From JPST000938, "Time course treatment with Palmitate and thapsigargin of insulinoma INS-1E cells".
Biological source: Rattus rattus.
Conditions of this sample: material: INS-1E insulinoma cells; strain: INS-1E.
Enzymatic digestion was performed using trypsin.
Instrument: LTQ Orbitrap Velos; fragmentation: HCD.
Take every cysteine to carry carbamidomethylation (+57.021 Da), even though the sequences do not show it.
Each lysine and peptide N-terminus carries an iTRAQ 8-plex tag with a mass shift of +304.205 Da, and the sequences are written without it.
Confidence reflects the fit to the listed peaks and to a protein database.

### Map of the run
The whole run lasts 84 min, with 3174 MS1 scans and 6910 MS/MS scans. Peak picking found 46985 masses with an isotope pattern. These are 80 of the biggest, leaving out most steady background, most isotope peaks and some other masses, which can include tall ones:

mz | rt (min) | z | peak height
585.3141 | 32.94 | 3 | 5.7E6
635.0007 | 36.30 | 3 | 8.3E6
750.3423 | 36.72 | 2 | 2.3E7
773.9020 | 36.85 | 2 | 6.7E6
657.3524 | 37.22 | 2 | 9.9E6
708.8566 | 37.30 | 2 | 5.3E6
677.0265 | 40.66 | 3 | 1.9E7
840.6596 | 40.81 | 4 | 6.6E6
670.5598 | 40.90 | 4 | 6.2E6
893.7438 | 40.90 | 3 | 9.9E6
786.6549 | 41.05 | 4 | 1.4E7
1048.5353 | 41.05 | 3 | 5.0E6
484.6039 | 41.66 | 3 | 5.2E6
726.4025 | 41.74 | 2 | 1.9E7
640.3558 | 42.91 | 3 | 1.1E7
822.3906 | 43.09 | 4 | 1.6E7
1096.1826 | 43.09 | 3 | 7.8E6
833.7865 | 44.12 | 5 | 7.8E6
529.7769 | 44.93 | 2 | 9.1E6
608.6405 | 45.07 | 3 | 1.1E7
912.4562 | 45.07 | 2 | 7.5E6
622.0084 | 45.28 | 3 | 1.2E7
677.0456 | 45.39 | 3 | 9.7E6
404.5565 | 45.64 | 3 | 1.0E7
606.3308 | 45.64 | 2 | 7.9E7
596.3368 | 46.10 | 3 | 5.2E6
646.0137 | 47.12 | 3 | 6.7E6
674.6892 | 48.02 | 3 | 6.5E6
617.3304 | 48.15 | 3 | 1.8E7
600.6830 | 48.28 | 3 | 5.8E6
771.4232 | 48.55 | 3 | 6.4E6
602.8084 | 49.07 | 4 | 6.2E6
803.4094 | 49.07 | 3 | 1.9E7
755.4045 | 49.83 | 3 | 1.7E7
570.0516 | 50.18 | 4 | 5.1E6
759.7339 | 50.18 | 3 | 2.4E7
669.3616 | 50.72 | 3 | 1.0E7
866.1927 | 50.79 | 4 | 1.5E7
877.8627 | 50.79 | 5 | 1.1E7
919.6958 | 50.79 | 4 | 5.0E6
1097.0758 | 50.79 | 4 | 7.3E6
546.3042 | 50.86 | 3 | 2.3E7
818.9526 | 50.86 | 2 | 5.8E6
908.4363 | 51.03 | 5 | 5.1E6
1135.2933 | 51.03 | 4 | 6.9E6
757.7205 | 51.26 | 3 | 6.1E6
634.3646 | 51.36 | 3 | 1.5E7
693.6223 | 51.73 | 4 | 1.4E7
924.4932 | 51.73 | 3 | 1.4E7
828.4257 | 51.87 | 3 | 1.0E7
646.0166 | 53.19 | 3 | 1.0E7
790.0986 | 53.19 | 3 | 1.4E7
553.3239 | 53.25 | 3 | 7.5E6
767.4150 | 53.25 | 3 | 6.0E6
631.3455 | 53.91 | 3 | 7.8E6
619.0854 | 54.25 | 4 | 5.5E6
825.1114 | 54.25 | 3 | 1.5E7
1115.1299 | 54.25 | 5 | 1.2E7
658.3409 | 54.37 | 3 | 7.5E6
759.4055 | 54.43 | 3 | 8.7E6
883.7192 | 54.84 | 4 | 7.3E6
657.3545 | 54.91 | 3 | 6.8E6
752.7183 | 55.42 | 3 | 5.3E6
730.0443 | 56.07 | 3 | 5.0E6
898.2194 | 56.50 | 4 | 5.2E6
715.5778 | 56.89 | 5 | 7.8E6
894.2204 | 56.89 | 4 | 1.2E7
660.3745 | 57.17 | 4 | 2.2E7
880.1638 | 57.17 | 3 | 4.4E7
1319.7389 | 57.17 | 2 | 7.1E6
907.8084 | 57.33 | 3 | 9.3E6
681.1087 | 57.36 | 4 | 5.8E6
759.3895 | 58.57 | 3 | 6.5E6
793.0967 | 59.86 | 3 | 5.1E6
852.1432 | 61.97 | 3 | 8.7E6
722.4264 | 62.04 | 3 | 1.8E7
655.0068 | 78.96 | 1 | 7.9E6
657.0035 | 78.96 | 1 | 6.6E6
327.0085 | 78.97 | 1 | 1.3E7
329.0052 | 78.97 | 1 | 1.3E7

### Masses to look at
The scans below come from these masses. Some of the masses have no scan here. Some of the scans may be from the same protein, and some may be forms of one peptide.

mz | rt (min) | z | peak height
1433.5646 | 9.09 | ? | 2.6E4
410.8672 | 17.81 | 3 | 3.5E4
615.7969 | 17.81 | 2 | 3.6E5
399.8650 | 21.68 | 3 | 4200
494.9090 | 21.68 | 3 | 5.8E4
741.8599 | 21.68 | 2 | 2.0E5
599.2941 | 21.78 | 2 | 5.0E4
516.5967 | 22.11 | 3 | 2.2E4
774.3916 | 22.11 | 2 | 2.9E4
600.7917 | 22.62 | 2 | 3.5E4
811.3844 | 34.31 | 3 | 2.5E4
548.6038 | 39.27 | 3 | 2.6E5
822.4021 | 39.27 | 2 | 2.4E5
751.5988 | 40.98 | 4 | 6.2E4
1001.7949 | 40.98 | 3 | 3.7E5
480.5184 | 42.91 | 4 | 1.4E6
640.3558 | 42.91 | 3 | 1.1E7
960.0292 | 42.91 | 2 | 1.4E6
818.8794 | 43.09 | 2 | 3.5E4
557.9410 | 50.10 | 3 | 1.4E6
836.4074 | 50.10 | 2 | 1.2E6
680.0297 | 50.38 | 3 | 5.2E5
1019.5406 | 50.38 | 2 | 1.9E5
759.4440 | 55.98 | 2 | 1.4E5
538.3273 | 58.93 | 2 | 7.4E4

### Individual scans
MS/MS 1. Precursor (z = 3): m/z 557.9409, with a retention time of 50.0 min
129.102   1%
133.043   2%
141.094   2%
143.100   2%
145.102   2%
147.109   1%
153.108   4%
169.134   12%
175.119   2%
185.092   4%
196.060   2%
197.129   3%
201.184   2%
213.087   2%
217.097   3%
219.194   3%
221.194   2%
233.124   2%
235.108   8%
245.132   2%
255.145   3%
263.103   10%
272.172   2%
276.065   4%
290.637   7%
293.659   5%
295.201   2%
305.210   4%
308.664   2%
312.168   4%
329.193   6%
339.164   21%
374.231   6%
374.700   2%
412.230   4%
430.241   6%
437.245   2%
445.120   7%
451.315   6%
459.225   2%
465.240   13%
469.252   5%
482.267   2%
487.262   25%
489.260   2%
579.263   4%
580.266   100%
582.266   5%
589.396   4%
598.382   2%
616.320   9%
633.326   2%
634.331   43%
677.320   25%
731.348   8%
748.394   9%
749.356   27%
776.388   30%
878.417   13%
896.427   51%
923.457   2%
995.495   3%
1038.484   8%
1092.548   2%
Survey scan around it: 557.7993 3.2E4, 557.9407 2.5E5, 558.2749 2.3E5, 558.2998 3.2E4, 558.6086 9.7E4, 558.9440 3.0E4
Explained peaks: {"175.119": "y1", "272.172": "y2", "329.193": "y3", "430.241": "y4", "487.262": "y5", "634.331": "y6", "749.356": "y7", "896.427": "y8", "995.495": "y9", "1092.548": "y10", "465.240": "b1", "580.266": "b2", "677.320": "b3", "776.388": "b4", "923.457": "b5", "1038.484": "b6", "255.145": "y2-NH3", "312.168": "y3-NH3", "412.230": "y4-H2O", "469.252": "y5-H2O", "616.320": "y6-H2O", "308.664": "y6-H2O 2+", "731.348": "y7-H2O", "878.417": "y8-H2O", "437.245": "a1", "748.394": "a4", "169.134": "int. PV-CO", "185.092": "int. DP-CO", "197.129": "int. PV", "213.087": "int. DP", "235.108": "int. FD-CO", "263.103": "int. FD", "459.225": "int. DPVF", "133.043": "imm C(cam)", "305.210": "cleaved tag"}
Proposed peptide: CDPVFDFGTGPR (confidence 99%)
From: Eukaryotic translation initiation factor 2A (Eif2a, A0A8I6GH40, Rattus norvegicus)

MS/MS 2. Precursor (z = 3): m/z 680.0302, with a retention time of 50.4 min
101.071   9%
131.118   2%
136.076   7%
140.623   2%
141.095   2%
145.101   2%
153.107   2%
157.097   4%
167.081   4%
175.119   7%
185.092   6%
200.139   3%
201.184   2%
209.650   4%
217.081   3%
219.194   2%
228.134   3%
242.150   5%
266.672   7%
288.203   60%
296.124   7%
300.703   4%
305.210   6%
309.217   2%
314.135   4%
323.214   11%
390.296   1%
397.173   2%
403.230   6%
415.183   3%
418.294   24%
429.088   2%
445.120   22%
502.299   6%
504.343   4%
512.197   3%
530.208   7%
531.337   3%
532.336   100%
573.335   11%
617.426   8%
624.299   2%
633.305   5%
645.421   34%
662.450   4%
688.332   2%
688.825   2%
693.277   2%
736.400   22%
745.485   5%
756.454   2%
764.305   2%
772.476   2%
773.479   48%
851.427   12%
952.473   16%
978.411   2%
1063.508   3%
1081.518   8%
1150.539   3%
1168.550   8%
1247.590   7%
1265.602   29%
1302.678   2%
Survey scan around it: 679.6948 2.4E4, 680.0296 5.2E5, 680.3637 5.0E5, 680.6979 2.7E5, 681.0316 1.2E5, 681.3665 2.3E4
Explained peaks: {"175.119": "y1", "288.203": "y2", "403.230": "y3", "502.299": "y4", "573.335": "y5", "736.400": "y6", "851.427": "y7", "952.473": "y8", "1081.518": "y9", "1168.550": "y10", "1265.602": "y11", "633.305": "y11 2+", "418.294": "b1", "532.336": "b2", "645.421": "b3", "773.479": "b4", "1302.678": "b9", "1063.508": "y9-H2O", "1150.539": "y10-H2O", "1247.590": "y11-H2O", "624.299": "y11-H2O 2+", "688.332": "y12-H2O 2+", "688.825": "y12-NH3 2+", "756.454": "b4-NH3", "504.343": "a2", "617.426": "a3", "745.485": "a4", "157.097": "int. PS-CO", "167.081": "int. PS-H2O", "185.092": "int. PS", "200.139": "int. NI-CO", "217.081": "int. SE", "228.134": "int. NI", "242.150": "int. IQ", "296.124": "int. PSE-H2O", "314.135": "int. PSE", "415.183": "int. PSET", "530.208": "int. PSETD", "693.277": "int. PSETDY", "101.071": "imm Q", "136.076": "imm Y", "305.210": "cleaved tag"}
Proposed peptide: LNIQPSETDYAVDIR (confidence 99%)
From: UDP-glucose:glycoprotein glucosyltransferase 1 (Uggt1, Q9JLA3, Rattus norvegicus)

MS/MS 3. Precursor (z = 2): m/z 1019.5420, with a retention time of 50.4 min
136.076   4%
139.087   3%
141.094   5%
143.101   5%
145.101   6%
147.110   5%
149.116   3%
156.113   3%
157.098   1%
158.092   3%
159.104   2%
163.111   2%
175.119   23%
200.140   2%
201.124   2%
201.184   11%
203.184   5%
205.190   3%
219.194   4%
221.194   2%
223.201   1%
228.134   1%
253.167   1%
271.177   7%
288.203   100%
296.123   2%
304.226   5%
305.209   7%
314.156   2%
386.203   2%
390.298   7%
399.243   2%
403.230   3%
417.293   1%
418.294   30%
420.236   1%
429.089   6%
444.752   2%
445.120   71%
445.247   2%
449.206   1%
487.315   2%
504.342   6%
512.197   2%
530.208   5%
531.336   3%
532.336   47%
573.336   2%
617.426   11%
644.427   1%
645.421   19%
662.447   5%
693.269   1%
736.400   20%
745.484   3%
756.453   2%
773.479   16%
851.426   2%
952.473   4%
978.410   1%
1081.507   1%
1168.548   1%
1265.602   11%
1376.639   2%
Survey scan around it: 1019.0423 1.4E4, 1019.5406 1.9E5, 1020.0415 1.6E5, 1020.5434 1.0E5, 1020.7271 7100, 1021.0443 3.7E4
The same neutral mass as scan 2, in a different charge state and at about the same time. Recurring here: scan 2's y3, y5, y6, y7, y8, y9, y10 and y11.
Explained peaks: {"175.119": "y1", "288.203": "y2", "403.230": "y3", "573.336": "y5", "736.400": "y6", "851.426": "y7", "952.473": "y8", "1081.507": "y9", "1168.548": "y10", "1265.602": "y11", "418.294": "b1", "532.336": "b2", "645.421": "b3", "773.479": "b4", "158.092": "y1-NH3", "271.177": "y2-NH3", "386.203": "y3-NH3", "1376.639": "y12-NH3", "756.453": "b4-NH3", "390.298": "a1", "504.342": "a2", "617.426": "a3", "745.484": "a4", "200.140": "int. NI-CO", "228.134": "int. NI", "449.206": "int. DYAV", "530.208": "int. PSETD", "693.269": "int. PSETDY", "136.076": "imm Y", "305.209": "cleaved tag"}
Proposed peptide: LNIQPSETDYAVDIR (confidence 99%)
From: UDP-glucose:glycoprotein glucosyltransferase 1 (Uggt1, Q9JLA3, Rattus norvegicus)

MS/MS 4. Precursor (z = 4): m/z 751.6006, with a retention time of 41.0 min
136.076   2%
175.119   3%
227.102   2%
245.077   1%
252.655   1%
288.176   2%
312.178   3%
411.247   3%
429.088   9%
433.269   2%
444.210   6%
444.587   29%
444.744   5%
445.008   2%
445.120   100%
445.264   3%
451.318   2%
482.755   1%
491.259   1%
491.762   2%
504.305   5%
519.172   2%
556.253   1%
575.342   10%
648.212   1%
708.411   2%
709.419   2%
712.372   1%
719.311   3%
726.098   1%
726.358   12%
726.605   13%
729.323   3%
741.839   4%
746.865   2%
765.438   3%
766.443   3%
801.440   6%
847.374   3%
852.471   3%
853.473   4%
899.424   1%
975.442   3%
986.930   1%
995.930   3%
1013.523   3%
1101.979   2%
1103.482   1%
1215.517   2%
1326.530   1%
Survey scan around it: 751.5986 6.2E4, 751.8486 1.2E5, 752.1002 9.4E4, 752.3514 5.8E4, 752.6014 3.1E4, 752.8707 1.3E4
Explained peaks: {"175.119": "y1", "556.253": "y3", "719.311": "y4", "847.374": "y5", "975.442": "y6", "1103.482": "y7", "729.323": "y10 2+", "995.930": "y15 2+", "1101.979": "y17 2+", "433.269": "b1", "504.305": "b2", "575.342": "b3", "801.440": "b5", "1013.523": "b7", "1215.517": "y8-NH3", "986.930": "y15-H2O 2+", "136.076": "imm Y"}
Proposed peptide: QAAPEPDPSTM[Oxidation]TPQEQQQYW[Dioxidation]YR (confidence 70%); alternatively QAAPEPDP[Oxidation]STMTPQEQQQYW[Dioxidation]YR (confidence 15%)
From: YLP motif-containing protein 1 (Ylpm1, A0A0G2JYQ3, Rattus norvegicus)

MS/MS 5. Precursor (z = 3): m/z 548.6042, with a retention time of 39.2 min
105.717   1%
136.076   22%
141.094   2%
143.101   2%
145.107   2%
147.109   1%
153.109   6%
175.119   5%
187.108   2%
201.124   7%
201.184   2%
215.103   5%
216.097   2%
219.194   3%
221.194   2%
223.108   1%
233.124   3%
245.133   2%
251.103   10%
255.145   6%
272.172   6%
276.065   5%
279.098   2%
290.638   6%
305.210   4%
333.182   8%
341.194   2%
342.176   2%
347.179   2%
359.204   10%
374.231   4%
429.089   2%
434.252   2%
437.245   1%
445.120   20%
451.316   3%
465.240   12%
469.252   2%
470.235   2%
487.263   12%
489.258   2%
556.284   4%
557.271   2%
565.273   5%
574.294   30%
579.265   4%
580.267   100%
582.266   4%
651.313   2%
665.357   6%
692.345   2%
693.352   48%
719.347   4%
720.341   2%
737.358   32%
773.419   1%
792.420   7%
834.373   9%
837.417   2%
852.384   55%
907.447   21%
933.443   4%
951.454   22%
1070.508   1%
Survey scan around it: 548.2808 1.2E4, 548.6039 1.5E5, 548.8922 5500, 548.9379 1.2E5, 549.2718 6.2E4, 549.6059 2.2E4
Explained peaks: {"175.119": "y1", "272.172": "y2", "359.204": "y3", "487.263": "y4", "574.294": "y5", "737.358": "y6", "852.384": "y7", "951.454": "y8", "465.240": "b1", "580.267": "b2", "693.352": "b3", "792.420": "b4", "907.447": "b5", "1070.508": "b6", "255.145": "y2-NH3", "341.194": "y3-H2O", "342.176": "y3-NH3", "469.252": "y4-H2O", "470.235": "y4-NH3", "556.284": "y5-H2O", "557.271": "y5-NH3", "719.347": "y6-H2O", "834.373": "y7-H2O", "933.443": "y8-H2O", "437.245": "a1", "665.357": "a3", "187.108": "int. VD-CO", "215.103": "int. VD", "216.097": "int. SQ", "223.108": "int. YS-CO", "251.103": "int. YS", "279.098": "int. DY", "136.076": "imm Y", "305.210": "cleaved tag", "720.341": "y6-H2O iso1"}
Proposed peptide: CDIVDYSQSPR (confidence 99%)
From: Very long chain fatty acid elongase 7 (Elovl7, D4ADY9, Rattus norvegicus)

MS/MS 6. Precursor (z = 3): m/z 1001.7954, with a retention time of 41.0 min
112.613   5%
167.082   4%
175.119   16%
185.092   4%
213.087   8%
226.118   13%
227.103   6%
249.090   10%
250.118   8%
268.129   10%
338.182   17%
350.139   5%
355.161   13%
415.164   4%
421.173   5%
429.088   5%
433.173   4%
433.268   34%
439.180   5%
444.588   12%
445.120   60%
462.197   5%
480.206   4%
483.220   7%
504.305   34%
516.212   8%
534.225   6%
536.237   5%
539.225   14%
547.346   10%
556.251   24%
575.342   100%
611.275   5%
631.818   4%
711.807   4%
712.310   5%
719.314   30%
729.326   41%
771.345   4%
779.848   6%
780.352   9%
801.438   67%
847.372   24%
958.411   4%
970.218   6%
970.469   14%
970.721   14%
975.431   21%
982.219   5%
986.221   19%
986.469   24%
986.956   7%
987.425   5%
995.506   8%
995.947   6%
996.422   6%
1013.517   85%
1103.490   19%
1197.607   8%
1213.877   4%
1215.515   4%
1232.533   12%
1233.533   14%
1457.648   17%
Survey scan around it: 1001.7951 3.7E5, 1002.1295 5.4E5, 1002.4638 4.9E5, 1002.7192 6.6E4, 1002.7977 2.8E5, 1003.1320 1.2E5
Explained peaks: {"175.119": "y1", "338.182": "y2", "556.251": "y3", "719.314": "y4", "847.372": "y5", "975.431": "y6", "1103.490": "y7", "1232.533": "y8", "1457.648": "y10", "729.326": "y10 2+", "779.848": "y11 2+", "433.268": "b1", "504.305": "b2", "575.342": "b3", "801.438": "b5", "1013.517": "b7", "1197.607": "b9", "539.225": "y3-NH3", "958.411": "y6-NH3", "1215.515": "y8-NH3", "987.425": "y15-NH3 2+", "995.506": "b7-H2O", "547.346": "a3", "167.082": "int. PS-H2O", "185.092": "int. PS", "213.087": "int. PD", "226.118": "int. PQ", "227.103": "int. PE", "249.090": "int. TM[Oxidation]", "350.139": "int. TM[Oxidation]T", "355.161": "int. PQE", "433.173": "int. PSTM[Oxidation]", "439.180": "int. PEPD", "483.220": "int. PQEQ", "534.225": "int. PSTM[Oxidation]T", "536.237": "int. PEPDP", "611.275": "int. PQEQQ", "780.352": "y11 2+ iso1", "1233.533": "y8 iso1"}
Proposed peptide: QAAPEPDPSTM[Oxidation]TPQEQQQYW[Dioxidation]YR (confidence 85%)
From: YLP motif-containing protein 1 (Ylpm1, A0A0G2JYQ3, Rattus norvegicus)

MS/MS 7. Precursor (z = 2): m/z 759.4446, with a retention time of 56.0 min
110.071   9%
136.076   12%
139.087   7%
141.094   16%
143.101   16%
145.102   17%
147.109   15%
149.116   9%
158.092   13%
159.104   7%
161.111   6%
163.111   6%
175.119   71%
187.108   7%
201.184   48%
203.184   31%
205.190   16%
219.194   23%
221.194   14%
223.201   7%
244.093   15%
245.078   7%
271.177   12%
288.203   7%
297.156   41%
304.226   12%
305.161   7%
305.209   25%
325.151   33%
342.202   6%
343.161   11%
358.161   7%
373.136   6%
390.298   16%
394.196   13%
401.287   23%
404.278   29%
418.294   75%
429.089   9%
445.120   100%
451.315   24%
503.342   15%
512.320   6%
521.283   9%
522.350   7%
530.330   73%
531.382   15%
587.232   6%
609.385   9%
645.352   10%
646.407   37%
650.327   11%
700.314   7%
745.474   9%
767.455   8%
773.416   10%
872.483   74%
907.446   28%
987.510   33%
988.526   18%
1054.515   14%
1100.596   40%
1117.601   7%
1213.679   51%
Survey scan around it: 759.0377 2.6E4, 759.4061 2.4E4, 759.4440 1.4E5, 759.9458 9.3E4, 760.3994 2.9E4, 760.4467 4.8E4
Explained peaks: {"175.119": "y1", "288.203": "y2", "401.287": "y3", "530.330": "y4", "645.352": "y5", "773.416": "y6", "872.483": "y7", "987.510": "y8", "1100.596": "y9", "418.294": "b1", "531.382": "b2", "646.407": "b3", "745.474": "b4", "1117.601": "b7", "158.092": "y1-NH3", "271.177": "y2-NH3", "512.320": "y4-H2O", "390.298": "a1", "244.093": "int. QD", "245.078": "int. DE", "343.161": "int. DVQ", "358.161": "int. DEL", "373.136": "int. QDE", "305.209": "cleaved tag", "988.526": "y8 iso1"}
Proposed peptide: LIDVQDELIR (confidence 99%)
From: Centromere protein U (Cenpu, Q4V8G7, Rattus norvegicus)

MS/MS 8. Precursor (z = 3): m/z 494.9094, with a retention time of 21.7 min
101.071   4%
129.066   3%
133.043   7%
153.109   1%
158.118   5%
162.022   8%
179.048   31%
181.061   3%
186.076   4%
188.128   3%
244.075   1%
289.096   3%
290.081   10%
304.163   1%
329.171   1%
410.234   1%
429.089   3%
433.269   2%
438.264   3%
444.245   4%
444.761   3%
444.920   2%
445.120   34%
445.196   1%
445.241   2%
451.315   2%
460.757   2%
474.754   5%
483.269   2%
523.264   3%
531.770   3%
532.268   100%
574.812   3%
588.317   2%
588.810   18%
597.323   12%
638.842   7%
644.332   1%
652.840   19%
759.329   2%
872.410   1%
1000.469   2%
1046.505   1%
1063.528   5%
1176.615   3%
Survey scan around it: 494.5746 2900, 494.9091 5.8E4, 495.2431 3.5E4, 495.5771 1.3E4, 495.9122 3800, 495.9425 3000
Explained peaks: {"179.048": "y1", "433.269": "b1", "410.234": "b4 2+", "474.754": "b5 2+", "1063.528": "b6", "532.268": "b6 2+", "1176.615": "b7", "588.810": "b7 2+", "652.840": "b8 2+", "289.096": "y2-H2O", "290.081": "y2-NH3", "1046.505": "b6-NH3", "523.264": "b6-H2O 2+", "644.332": "b8-NH3 2+", "101.071": "imm Q", "133.043": "imm C(cam)"}
Proposed peptide: QTREEDLQC (confidence 99%)
From: TPD52 like 1 (Tpd52l1, A0A8I6G8U7, Rattus norvegicus)

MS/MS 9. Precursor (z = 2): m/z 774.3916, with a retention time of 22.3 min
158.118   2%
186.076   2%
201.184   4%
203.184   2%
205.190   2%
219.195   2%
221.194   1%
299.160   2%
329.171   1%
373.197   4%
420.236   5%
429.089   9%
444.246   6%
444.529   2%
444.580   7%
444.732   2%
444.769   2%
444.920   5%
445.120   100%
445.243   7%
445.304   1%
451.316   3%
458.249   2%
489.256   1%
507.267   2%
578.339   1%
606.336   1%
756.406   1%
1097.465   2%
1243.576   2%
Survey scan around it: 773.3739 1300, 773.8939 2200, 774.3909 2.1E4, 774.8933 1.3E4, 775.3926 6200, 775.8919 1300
Explained peaks: {"451.316": "y1", "420.236": "b1", "507.267": "b2", "606.336": "b3", "1097.465": "b7", "489.256": "b2-H2O", "578.339": "a3"}
Proposed peptide: DSVSCEDK (confidence 90%)
From: Dystonin (Dst, A0A8I5ZQD4, Rattus norvegicus)

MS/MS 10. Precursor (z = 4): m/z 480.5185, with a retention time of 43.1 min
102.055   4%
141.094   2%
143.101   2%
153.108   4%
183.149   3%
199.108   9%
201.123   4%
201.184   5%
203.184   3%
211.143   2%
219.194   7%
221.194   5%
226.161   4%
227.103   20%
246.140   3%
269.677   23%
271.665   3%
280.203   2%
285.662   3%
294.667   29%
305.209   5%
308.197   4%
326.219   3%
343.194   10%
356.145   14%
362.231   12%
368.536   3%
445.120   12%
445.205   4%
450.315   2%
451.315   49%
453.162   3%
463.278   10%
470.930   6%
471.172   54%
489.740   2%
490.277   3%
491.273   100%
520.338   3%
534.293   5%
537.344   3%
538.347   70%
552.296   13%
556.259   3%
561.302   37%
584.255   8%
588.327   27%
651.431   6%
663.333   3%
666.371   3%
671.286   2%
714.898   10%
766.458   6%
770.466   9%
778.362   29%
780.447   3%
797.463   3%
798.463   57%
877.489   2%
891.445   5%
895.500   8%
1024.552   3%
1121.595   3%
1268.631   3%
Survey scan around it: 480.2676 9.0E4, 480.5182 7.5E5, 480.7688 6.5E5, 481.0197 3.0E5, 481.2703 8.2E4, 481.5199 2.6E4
Explained peaks: {"451.315": "y1", "226.161": "y1 2+", "538.347": "y2", "269.677": "y2 2+", "651.431": "y3", "326.219": "y3 2+", "766.458": "y4", "1121.595": "y7", "561.302": "y7 2+", "666.371": "y9 2+", "714.898": "y10 2+", "362.231": "b1", "491.273": "b2", "588.327": "b3", "798.463": "b5", "1024.552": "b7", "1268.631": "b9", "520.338": "y2-H2O", "552.296": "y7-H2O 2+", "780.447": "b5-H2O", "463.278": "a2", "770.466": "a5", "183.149": "int. PL-CO", "199.108": "int. EP-CO", "201.123": "int. LS", "211.143": "int. PL", "227.103": "int. EP", "308.197": "int. PPL", "356.145": "int. PEE", "471.172": "int. PEED", "534.293": "int. PPLPE", "584.255": "int. PEEDL", "663.333": "int. PPLPEE", "671.286": "int. PEEDLS", "102.055": "imm E", "305.209": "cleaved tag"}
Proposed peptide: GEPPLPEEDLSK (confidence 99%)
From: Eukaryotic translation initiation factor 3 subunit H (Eif3h, Q6P9U8, Rattus norvegicus)

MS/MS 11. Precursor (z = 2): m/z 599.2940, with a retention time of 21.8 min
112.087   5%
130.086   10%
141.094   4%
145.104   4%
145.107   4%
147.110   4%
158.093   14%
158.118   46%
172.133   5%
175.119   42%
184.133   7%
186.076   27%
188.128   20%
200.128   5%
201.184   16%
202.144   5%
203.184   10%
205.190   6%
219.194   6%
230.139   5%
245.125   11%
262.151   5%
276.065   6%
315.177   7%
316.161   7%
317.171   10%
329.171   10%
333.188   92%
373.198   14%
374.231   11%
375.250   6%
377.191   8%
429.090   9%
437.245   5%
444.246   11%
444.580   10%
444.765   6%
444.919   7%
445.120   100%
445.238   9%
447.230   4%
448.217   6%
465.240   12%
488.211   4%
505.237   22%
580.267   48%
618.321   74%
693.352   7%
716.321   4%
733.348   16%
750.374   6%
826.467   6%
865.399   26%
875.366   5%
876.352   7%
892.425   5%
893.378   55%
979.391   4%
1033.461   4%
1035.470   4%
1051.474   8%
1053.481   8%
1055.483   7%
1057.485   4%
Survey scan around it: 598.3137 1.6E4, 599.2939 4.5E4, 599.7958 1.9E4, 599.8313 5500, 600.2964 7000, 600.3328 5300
Explained peaks: {"175.119": "y1", "262.151": "y2", "333.188": "y3", "448.217": "y4", "505.237": "y5", "618.321": "y6", "733.348": "y7", "465.240": "b1", "580.267": "b2", "693.352": "b3", "750.374": "b4", "865.399": "b5", "158.093": "y1-NH3", "245.125": "y2-NH3", "315.177": "y3-H2O", "316.161": "y3-NH3", "488.211": "y5-NH3", "716.321": "y7-NH3", "437.245": "a1", "112.087": "imm R-NH3"}
Proposed peptide: CDIGDASR (confidence 99%)
From: RNA uridylyltransferase (Tut4, A0A8I6GFX3, Rattus norvegicus)

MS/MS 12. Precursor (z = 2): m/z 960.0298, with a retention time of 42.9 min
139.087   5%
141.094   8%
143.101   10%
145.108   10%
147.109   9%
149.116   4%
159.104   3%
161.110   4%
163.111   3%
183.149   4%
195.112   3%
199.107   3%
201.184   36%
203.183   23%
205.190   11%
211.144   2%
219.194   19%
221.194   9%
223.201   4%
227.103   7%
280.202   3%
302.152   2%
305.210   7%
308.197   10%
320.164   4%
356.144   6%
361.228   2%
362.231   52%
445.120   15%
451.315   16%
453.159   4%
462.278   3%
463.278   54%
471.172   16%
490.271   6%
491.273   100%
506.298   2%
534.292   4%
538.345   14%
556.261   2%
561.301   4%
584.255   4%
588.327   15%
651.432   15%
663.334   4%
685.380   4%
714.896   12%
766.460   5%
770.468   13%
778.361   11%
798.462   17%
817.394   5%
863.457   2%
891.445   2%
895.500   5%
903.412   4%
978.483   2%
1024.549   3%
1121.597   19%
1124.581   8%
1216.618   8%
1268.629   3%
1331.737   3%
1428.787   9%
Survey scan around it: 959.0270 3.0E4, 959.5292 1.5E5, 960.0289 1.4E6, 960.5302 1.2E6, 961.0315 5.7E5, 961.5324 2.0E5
The same neutral mass as scan 10, at another charge and at about the same time. The peaks in common include scan 10's b9, y1, y2, y3, y4, y7, y7 2+ and y10 2+.
Explained peaks: {"451.315": "y1", "538.345": "y2", "651.432": "y3", "766.460": "y4", "1121.597": "y7", "561.301": "y7 2+", "1331.737": "y9", "1428.787": "y10", "714.896": "y10 2+", "362.231": "b1", "491.273": "b2", "588.327": "b3", "685.380": "b4", "798.462": "b5", "895.500": "b6", "1024.549": "b7", "1268.629": "b9", "463.278": "a2", "770.468": "a5", "183.149": "int. PL-CO", "195.112": "int. PP", "199.107": "int. EP-CO", "211.144": "int. PL", "227.103": "int. EP", "308.197": "int. PPL", "356.144": "int. PEE", "471.172": "int. PEED", "534.292": "int. PPLPE", "584.255": "int. PEEDL", "663.334": "int. PPLPEE", "305.210": "cleaved tag"}
Proposed peptide: GEPPLPEEDLSK (confidence 99%)
From: Eukaryotic translation initiation factor 3 subunit H (Eif3h, Q6P9U8, Rattus norvegicus)

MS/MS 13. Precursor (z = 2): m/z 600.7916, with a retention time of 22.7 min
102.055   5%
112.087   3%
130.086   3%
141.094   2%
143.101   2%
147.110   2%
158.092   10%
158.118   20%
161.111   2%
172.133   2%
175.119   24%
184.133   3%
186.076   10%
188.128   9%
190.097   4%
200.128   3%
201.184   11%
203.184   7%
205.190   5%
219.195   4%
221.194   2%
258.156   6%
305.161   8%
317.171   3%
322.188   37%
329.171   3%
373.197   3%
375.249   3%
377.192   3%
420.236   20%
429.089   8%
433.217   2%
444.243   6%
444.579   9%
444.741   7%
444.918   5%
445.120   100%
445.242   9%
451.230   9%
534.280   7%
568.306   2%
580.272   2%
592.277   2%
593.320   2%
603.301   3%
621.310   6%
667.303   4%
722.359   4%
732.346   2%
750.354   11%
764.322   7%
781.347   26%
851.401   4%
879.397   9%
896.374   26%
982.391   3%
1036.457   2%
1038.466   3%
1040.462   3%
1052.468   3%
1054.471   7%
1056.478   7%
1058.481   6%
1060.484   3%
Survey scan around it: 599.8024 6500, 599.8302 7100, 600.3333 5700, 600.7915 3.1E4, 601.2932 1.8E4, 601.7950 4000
Explained peaks: {"175.119": "y1", "322.188": "y2", "451.230": "y3", "580.272": "y4", "667.303": "y5", "781.347": "y6", "420.236": "b1", "534.280": "b2", "621.310": "b3", "750.354": "b4", "879.397": "b5", "158.092": "y1-NH3", "305.161": "y2-NH3", "433.217": "y3-H2O", "764.322": "y6-NH3", "603.301": "b3-H2O", "732.346": "b4-H2O", "593.320": "a3", "722.359": "a4", "851.401": "a5", "592.277": "precursor-NH3 2+", "102.055": "imm E", "112.087": "imm R-NH3"}
Proposed peptide: DNSEEFR (confidence 99%)
From: Ataxin 2-like (Atxn2l, A0A0G2JYE0, Rattus norvegicus)

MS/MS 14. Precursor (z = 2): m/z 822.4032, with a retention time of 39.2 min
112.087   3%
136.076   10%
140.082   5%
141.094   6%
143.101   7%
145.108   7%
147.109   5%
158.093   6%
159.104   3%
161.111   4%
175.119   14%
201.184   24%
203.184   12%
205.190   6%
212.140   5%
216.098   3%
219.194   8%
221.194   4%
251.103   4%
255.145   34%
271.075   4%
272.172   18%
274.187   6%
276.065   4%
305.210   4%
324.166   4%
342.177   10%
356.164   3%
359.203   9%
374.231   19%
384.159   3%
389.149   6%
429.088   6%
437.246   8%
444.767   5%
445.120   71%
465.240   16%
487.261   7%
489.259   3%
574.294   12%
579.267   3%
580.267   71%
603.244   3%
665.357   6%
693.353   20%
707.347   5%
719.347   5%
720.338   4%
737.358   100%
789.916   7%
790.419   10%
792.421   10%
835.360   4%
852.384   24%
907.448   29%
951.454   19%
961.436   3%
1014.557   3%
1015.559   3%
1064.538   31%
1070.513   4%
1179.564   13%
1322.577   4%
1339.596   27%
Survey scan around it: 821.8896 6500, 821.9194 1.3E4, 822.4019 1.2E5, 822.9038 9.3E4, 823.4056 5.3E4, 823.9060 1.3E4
Same neutral mass as scan 5, in a different charge state and at about the same time. Recurring here: scan 5's y1, y2, y3, y4, y5, y6, y7 and y8.
Explained peaks: {"175.119": "y1", "272.172": "y2", "359.203": "y3", "487.261": "y4", "574.294": "y5", "737.358": "y6", "852.384": "y7", "951.454": "y8", "1064.538": "y9", "1179.564": "y10", "465.240": "b1", "580.267": "b2", "693.353": "b3", "792.421": "b4", "907.448": "b5", "1070.513": "b6", "158.093": "y1-NH3", "255.145": "y2-NH3", "342.177": "y3-NH3", "719.347": "y6-H2O", "720.338": "y6-NH3", "835.360": "y7-NH3", "437.246": "a1", "665.357": "a3", "216.098": "int. SQ", "251.103": "int. YS", "112.087": "imm R-NH3", "136.076": "imm Y", "305.210": "cleaved tag"}
Proposed peptide: CDIVDYSQSPR (confidence 99%)
From: Very long chain fatty acid elongase 7 (Elovl7, D4ADY9, Rattus norvegicus)

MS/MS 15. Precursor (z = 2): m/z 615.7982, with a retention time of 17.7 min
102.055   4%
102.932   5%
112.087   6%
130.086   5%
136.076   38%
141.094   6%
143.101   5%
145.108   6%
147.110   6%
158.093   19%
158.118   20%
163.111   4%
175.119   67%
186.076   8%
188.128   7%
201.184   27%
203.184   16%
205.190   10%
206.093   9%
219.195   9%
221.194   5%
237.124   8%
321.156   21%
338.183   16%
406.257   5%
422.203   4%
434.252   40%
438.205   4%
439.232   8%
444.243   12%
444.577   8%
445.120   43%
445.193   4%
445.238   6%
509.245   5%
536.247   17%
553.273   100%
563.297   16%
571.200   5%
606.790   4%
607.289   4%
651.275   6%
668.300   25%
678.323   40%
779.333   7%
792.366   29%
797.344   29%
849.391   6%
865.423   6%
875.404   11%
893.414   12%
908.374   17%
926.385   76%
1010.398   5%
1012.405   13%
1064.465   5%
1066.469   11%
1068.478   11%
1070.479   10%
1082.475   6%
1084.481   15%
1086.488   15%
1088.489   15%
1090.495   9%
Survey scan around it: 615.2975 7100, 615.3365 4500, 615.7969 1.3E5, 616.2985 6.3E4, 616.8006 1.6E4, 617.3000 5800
Explained peaks: {"175.119": "y1", "338.183": "y2", "439.232": "y3", "553.273": "y4", "668.300": "y5", "797.344": "y6", "434.252": "b1", "563.297": "b2", "678.323": "b3", "792.366": "b4", "893.414": "b5", "158.093": "y1-NH3", "321.156": "y2-NH3", "422.203": "y3-NH3", "536.247": "y4-NH3", "651.275": "y5-NH3", "779.333": "y6-H2O", "875.404": "b5-H2O", "406.257": "a1", "865.423": "a5", "606.790": "precursor-H2O 2+", "607.289": "precursor-NH3 2+", "102.055": "imm E", "112.087": "imm R-NH3", "136.076": "imm Y"}
Proposed peptide: EEDNTYR (confidence 99%)
From: AP-1 complex subunit gamma (Ap1g1, A0A8I5Y697, Rattus norvegicus)

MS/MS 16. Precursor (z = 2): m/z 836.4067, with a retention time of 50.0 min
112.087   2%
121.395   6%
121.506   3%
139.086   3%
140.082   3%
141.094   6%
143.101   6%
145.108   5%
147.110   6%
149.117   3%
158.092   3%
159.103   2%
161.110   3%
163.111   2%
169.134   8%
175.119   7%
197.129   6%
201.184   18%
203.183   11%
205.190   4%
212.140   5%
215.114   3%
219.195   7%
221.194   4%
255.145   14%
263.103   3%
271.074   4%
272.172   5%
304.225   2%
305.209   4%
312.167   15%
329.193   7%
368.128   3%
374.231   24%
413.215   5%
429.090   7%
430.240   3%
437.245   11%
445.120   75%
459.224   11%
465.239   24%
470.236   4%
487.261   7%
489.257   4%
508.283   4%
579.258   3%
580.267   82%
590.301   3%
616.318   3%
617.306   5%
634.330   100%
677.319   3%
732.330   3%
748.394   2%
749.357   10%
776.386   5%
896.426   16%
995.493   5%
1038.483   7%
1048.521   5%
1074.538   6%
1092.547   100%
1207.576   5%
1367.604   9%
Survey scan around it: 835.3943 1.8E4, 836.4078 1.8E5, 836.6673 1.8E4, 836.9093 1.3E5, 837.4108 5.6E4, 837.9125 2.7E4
Same neutral mass as scan 1, in a different charge state and at about the same time. Recurring here: that scan's y3, y4, y5, y6, y7, y8, y9 and y10.
Explained peaks: {"175.119": "y1", "272.172": "y2", "329.193": "y3", "430.240": "y4", "487.261": "y5", "634.330": "y6", "749.357": "y7", "896.426": "y8", "995.493": "y9", "1092.547": "y10", "1207.576": "y11", "465.239": "b1", "580.267": "b2", "677.319": "b3", "776.386": "b4", "1038.483": "b6", "158.092": "y1-NH3", "255.145": "y2-NH3", "312.167": "y3-NH3", "413.215": "y4-NH3", "470.236": "y5-NH3", "616.318": "y6-H2O", "617.306": "y6-NH3", "732.330": "y7-NH3", "1074.538": "y10-H2O", "437.245": "a1", "748.394": "a4", "169.134": "int. PV-CO", "197.129": "int. PV", "263.103": "int. FD", "459.224": "int. DPVF", "112.087": "imm R-NH3", "305.209": "cleaved tag"}
Proposed peptide: CDPVFDFGTGPR (confidence 99%)
From: Eukaryotic translation initiation factor 2A (Eif2a, A0A8I6GH40, Rattus norvegicus)

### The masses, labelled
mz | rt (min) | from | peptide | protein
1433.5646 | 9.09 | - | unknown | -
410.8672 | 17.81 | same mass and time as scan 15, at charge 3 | EEDNTYR | Ap1g1
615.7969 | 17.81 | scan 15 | EEDNTYR | Ap1g1
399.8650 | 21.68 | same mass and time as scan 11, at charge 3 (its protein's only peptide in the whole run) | CDIGDASR | Tut4 (rests on one peptide)
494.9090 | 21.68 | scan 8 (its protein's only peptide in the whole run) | QTREEDLQC | Tpd52l1 (rests on one peptide)
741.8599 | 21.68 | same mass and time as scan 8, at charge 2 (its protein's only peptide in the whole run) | QTREEDLQC | Tpd52l1 (rests on one peptide)
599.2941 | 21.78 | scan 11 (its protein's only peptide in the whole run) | CDIGDASR | Tut4 (rests on one peptide)
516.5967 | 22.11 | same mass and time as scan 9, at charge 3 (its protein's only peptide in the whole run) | DSVSCEDK | Dst (rests on one peptide)
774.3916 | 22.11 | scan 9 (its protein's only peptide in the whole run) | DSVSCEDK | Dst (rests on one peptide)
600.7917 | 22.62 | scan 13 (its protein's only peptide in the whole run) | DNSEEFR | Atxn2l (rests on one peptide)
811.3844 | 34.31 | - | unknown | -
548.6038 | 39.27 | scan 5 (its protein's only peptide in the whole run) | CDIVDYSQSPR | Elovl7 (rests on one peptide)
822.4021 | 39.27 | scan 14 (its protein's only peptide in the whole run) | CDIVDYSQSPR | Elovl7 (rests on one peptide)
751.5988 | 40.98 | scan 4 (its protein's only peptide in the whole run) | QAAPEPDPSTM[Oxidation]TPQEQQQYW[Dioxidation]YR (site uncertain) | Ylpm1 (rests on one peptide)
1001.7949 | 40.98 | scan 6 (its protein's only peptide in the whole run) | QAAPEPDPSTM[Oxidation]TPQEQQQYW[Dioxidation]YR | Ylpm1 (rests on one peptide)
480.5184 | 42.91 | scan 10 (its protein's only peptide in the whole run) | GEPPLPEEDLSK | Eif3h (rests on one peptide)
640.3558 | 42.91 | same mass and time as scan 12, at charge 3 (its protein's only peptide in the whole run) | GEPPLPEEDLSK | Eif3h (rests on one peptide)
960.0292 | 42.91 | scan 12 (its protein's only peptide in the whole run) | GEPPLPEEDLSK | Eif3h (rests on one peptide)
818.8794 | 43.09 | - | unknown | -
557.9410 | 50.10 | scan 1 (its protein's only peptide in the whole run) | CDPVFDFGTGPR | Eif2a (rests on one peptide)
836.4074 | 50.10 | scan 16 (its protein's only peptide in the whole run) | CDPVFDFGTGPR | Eif2a (rests on one peptide)
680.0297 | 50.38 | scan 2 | LNIQPSETDYAVDIR | Uggt1
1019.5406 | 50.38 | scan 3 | LNIQPSETDYAVDIR | Uggt1
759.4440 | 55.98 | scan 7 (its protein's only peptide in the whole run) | LIDVQDELIR | Cenpu (rests on one peptide)
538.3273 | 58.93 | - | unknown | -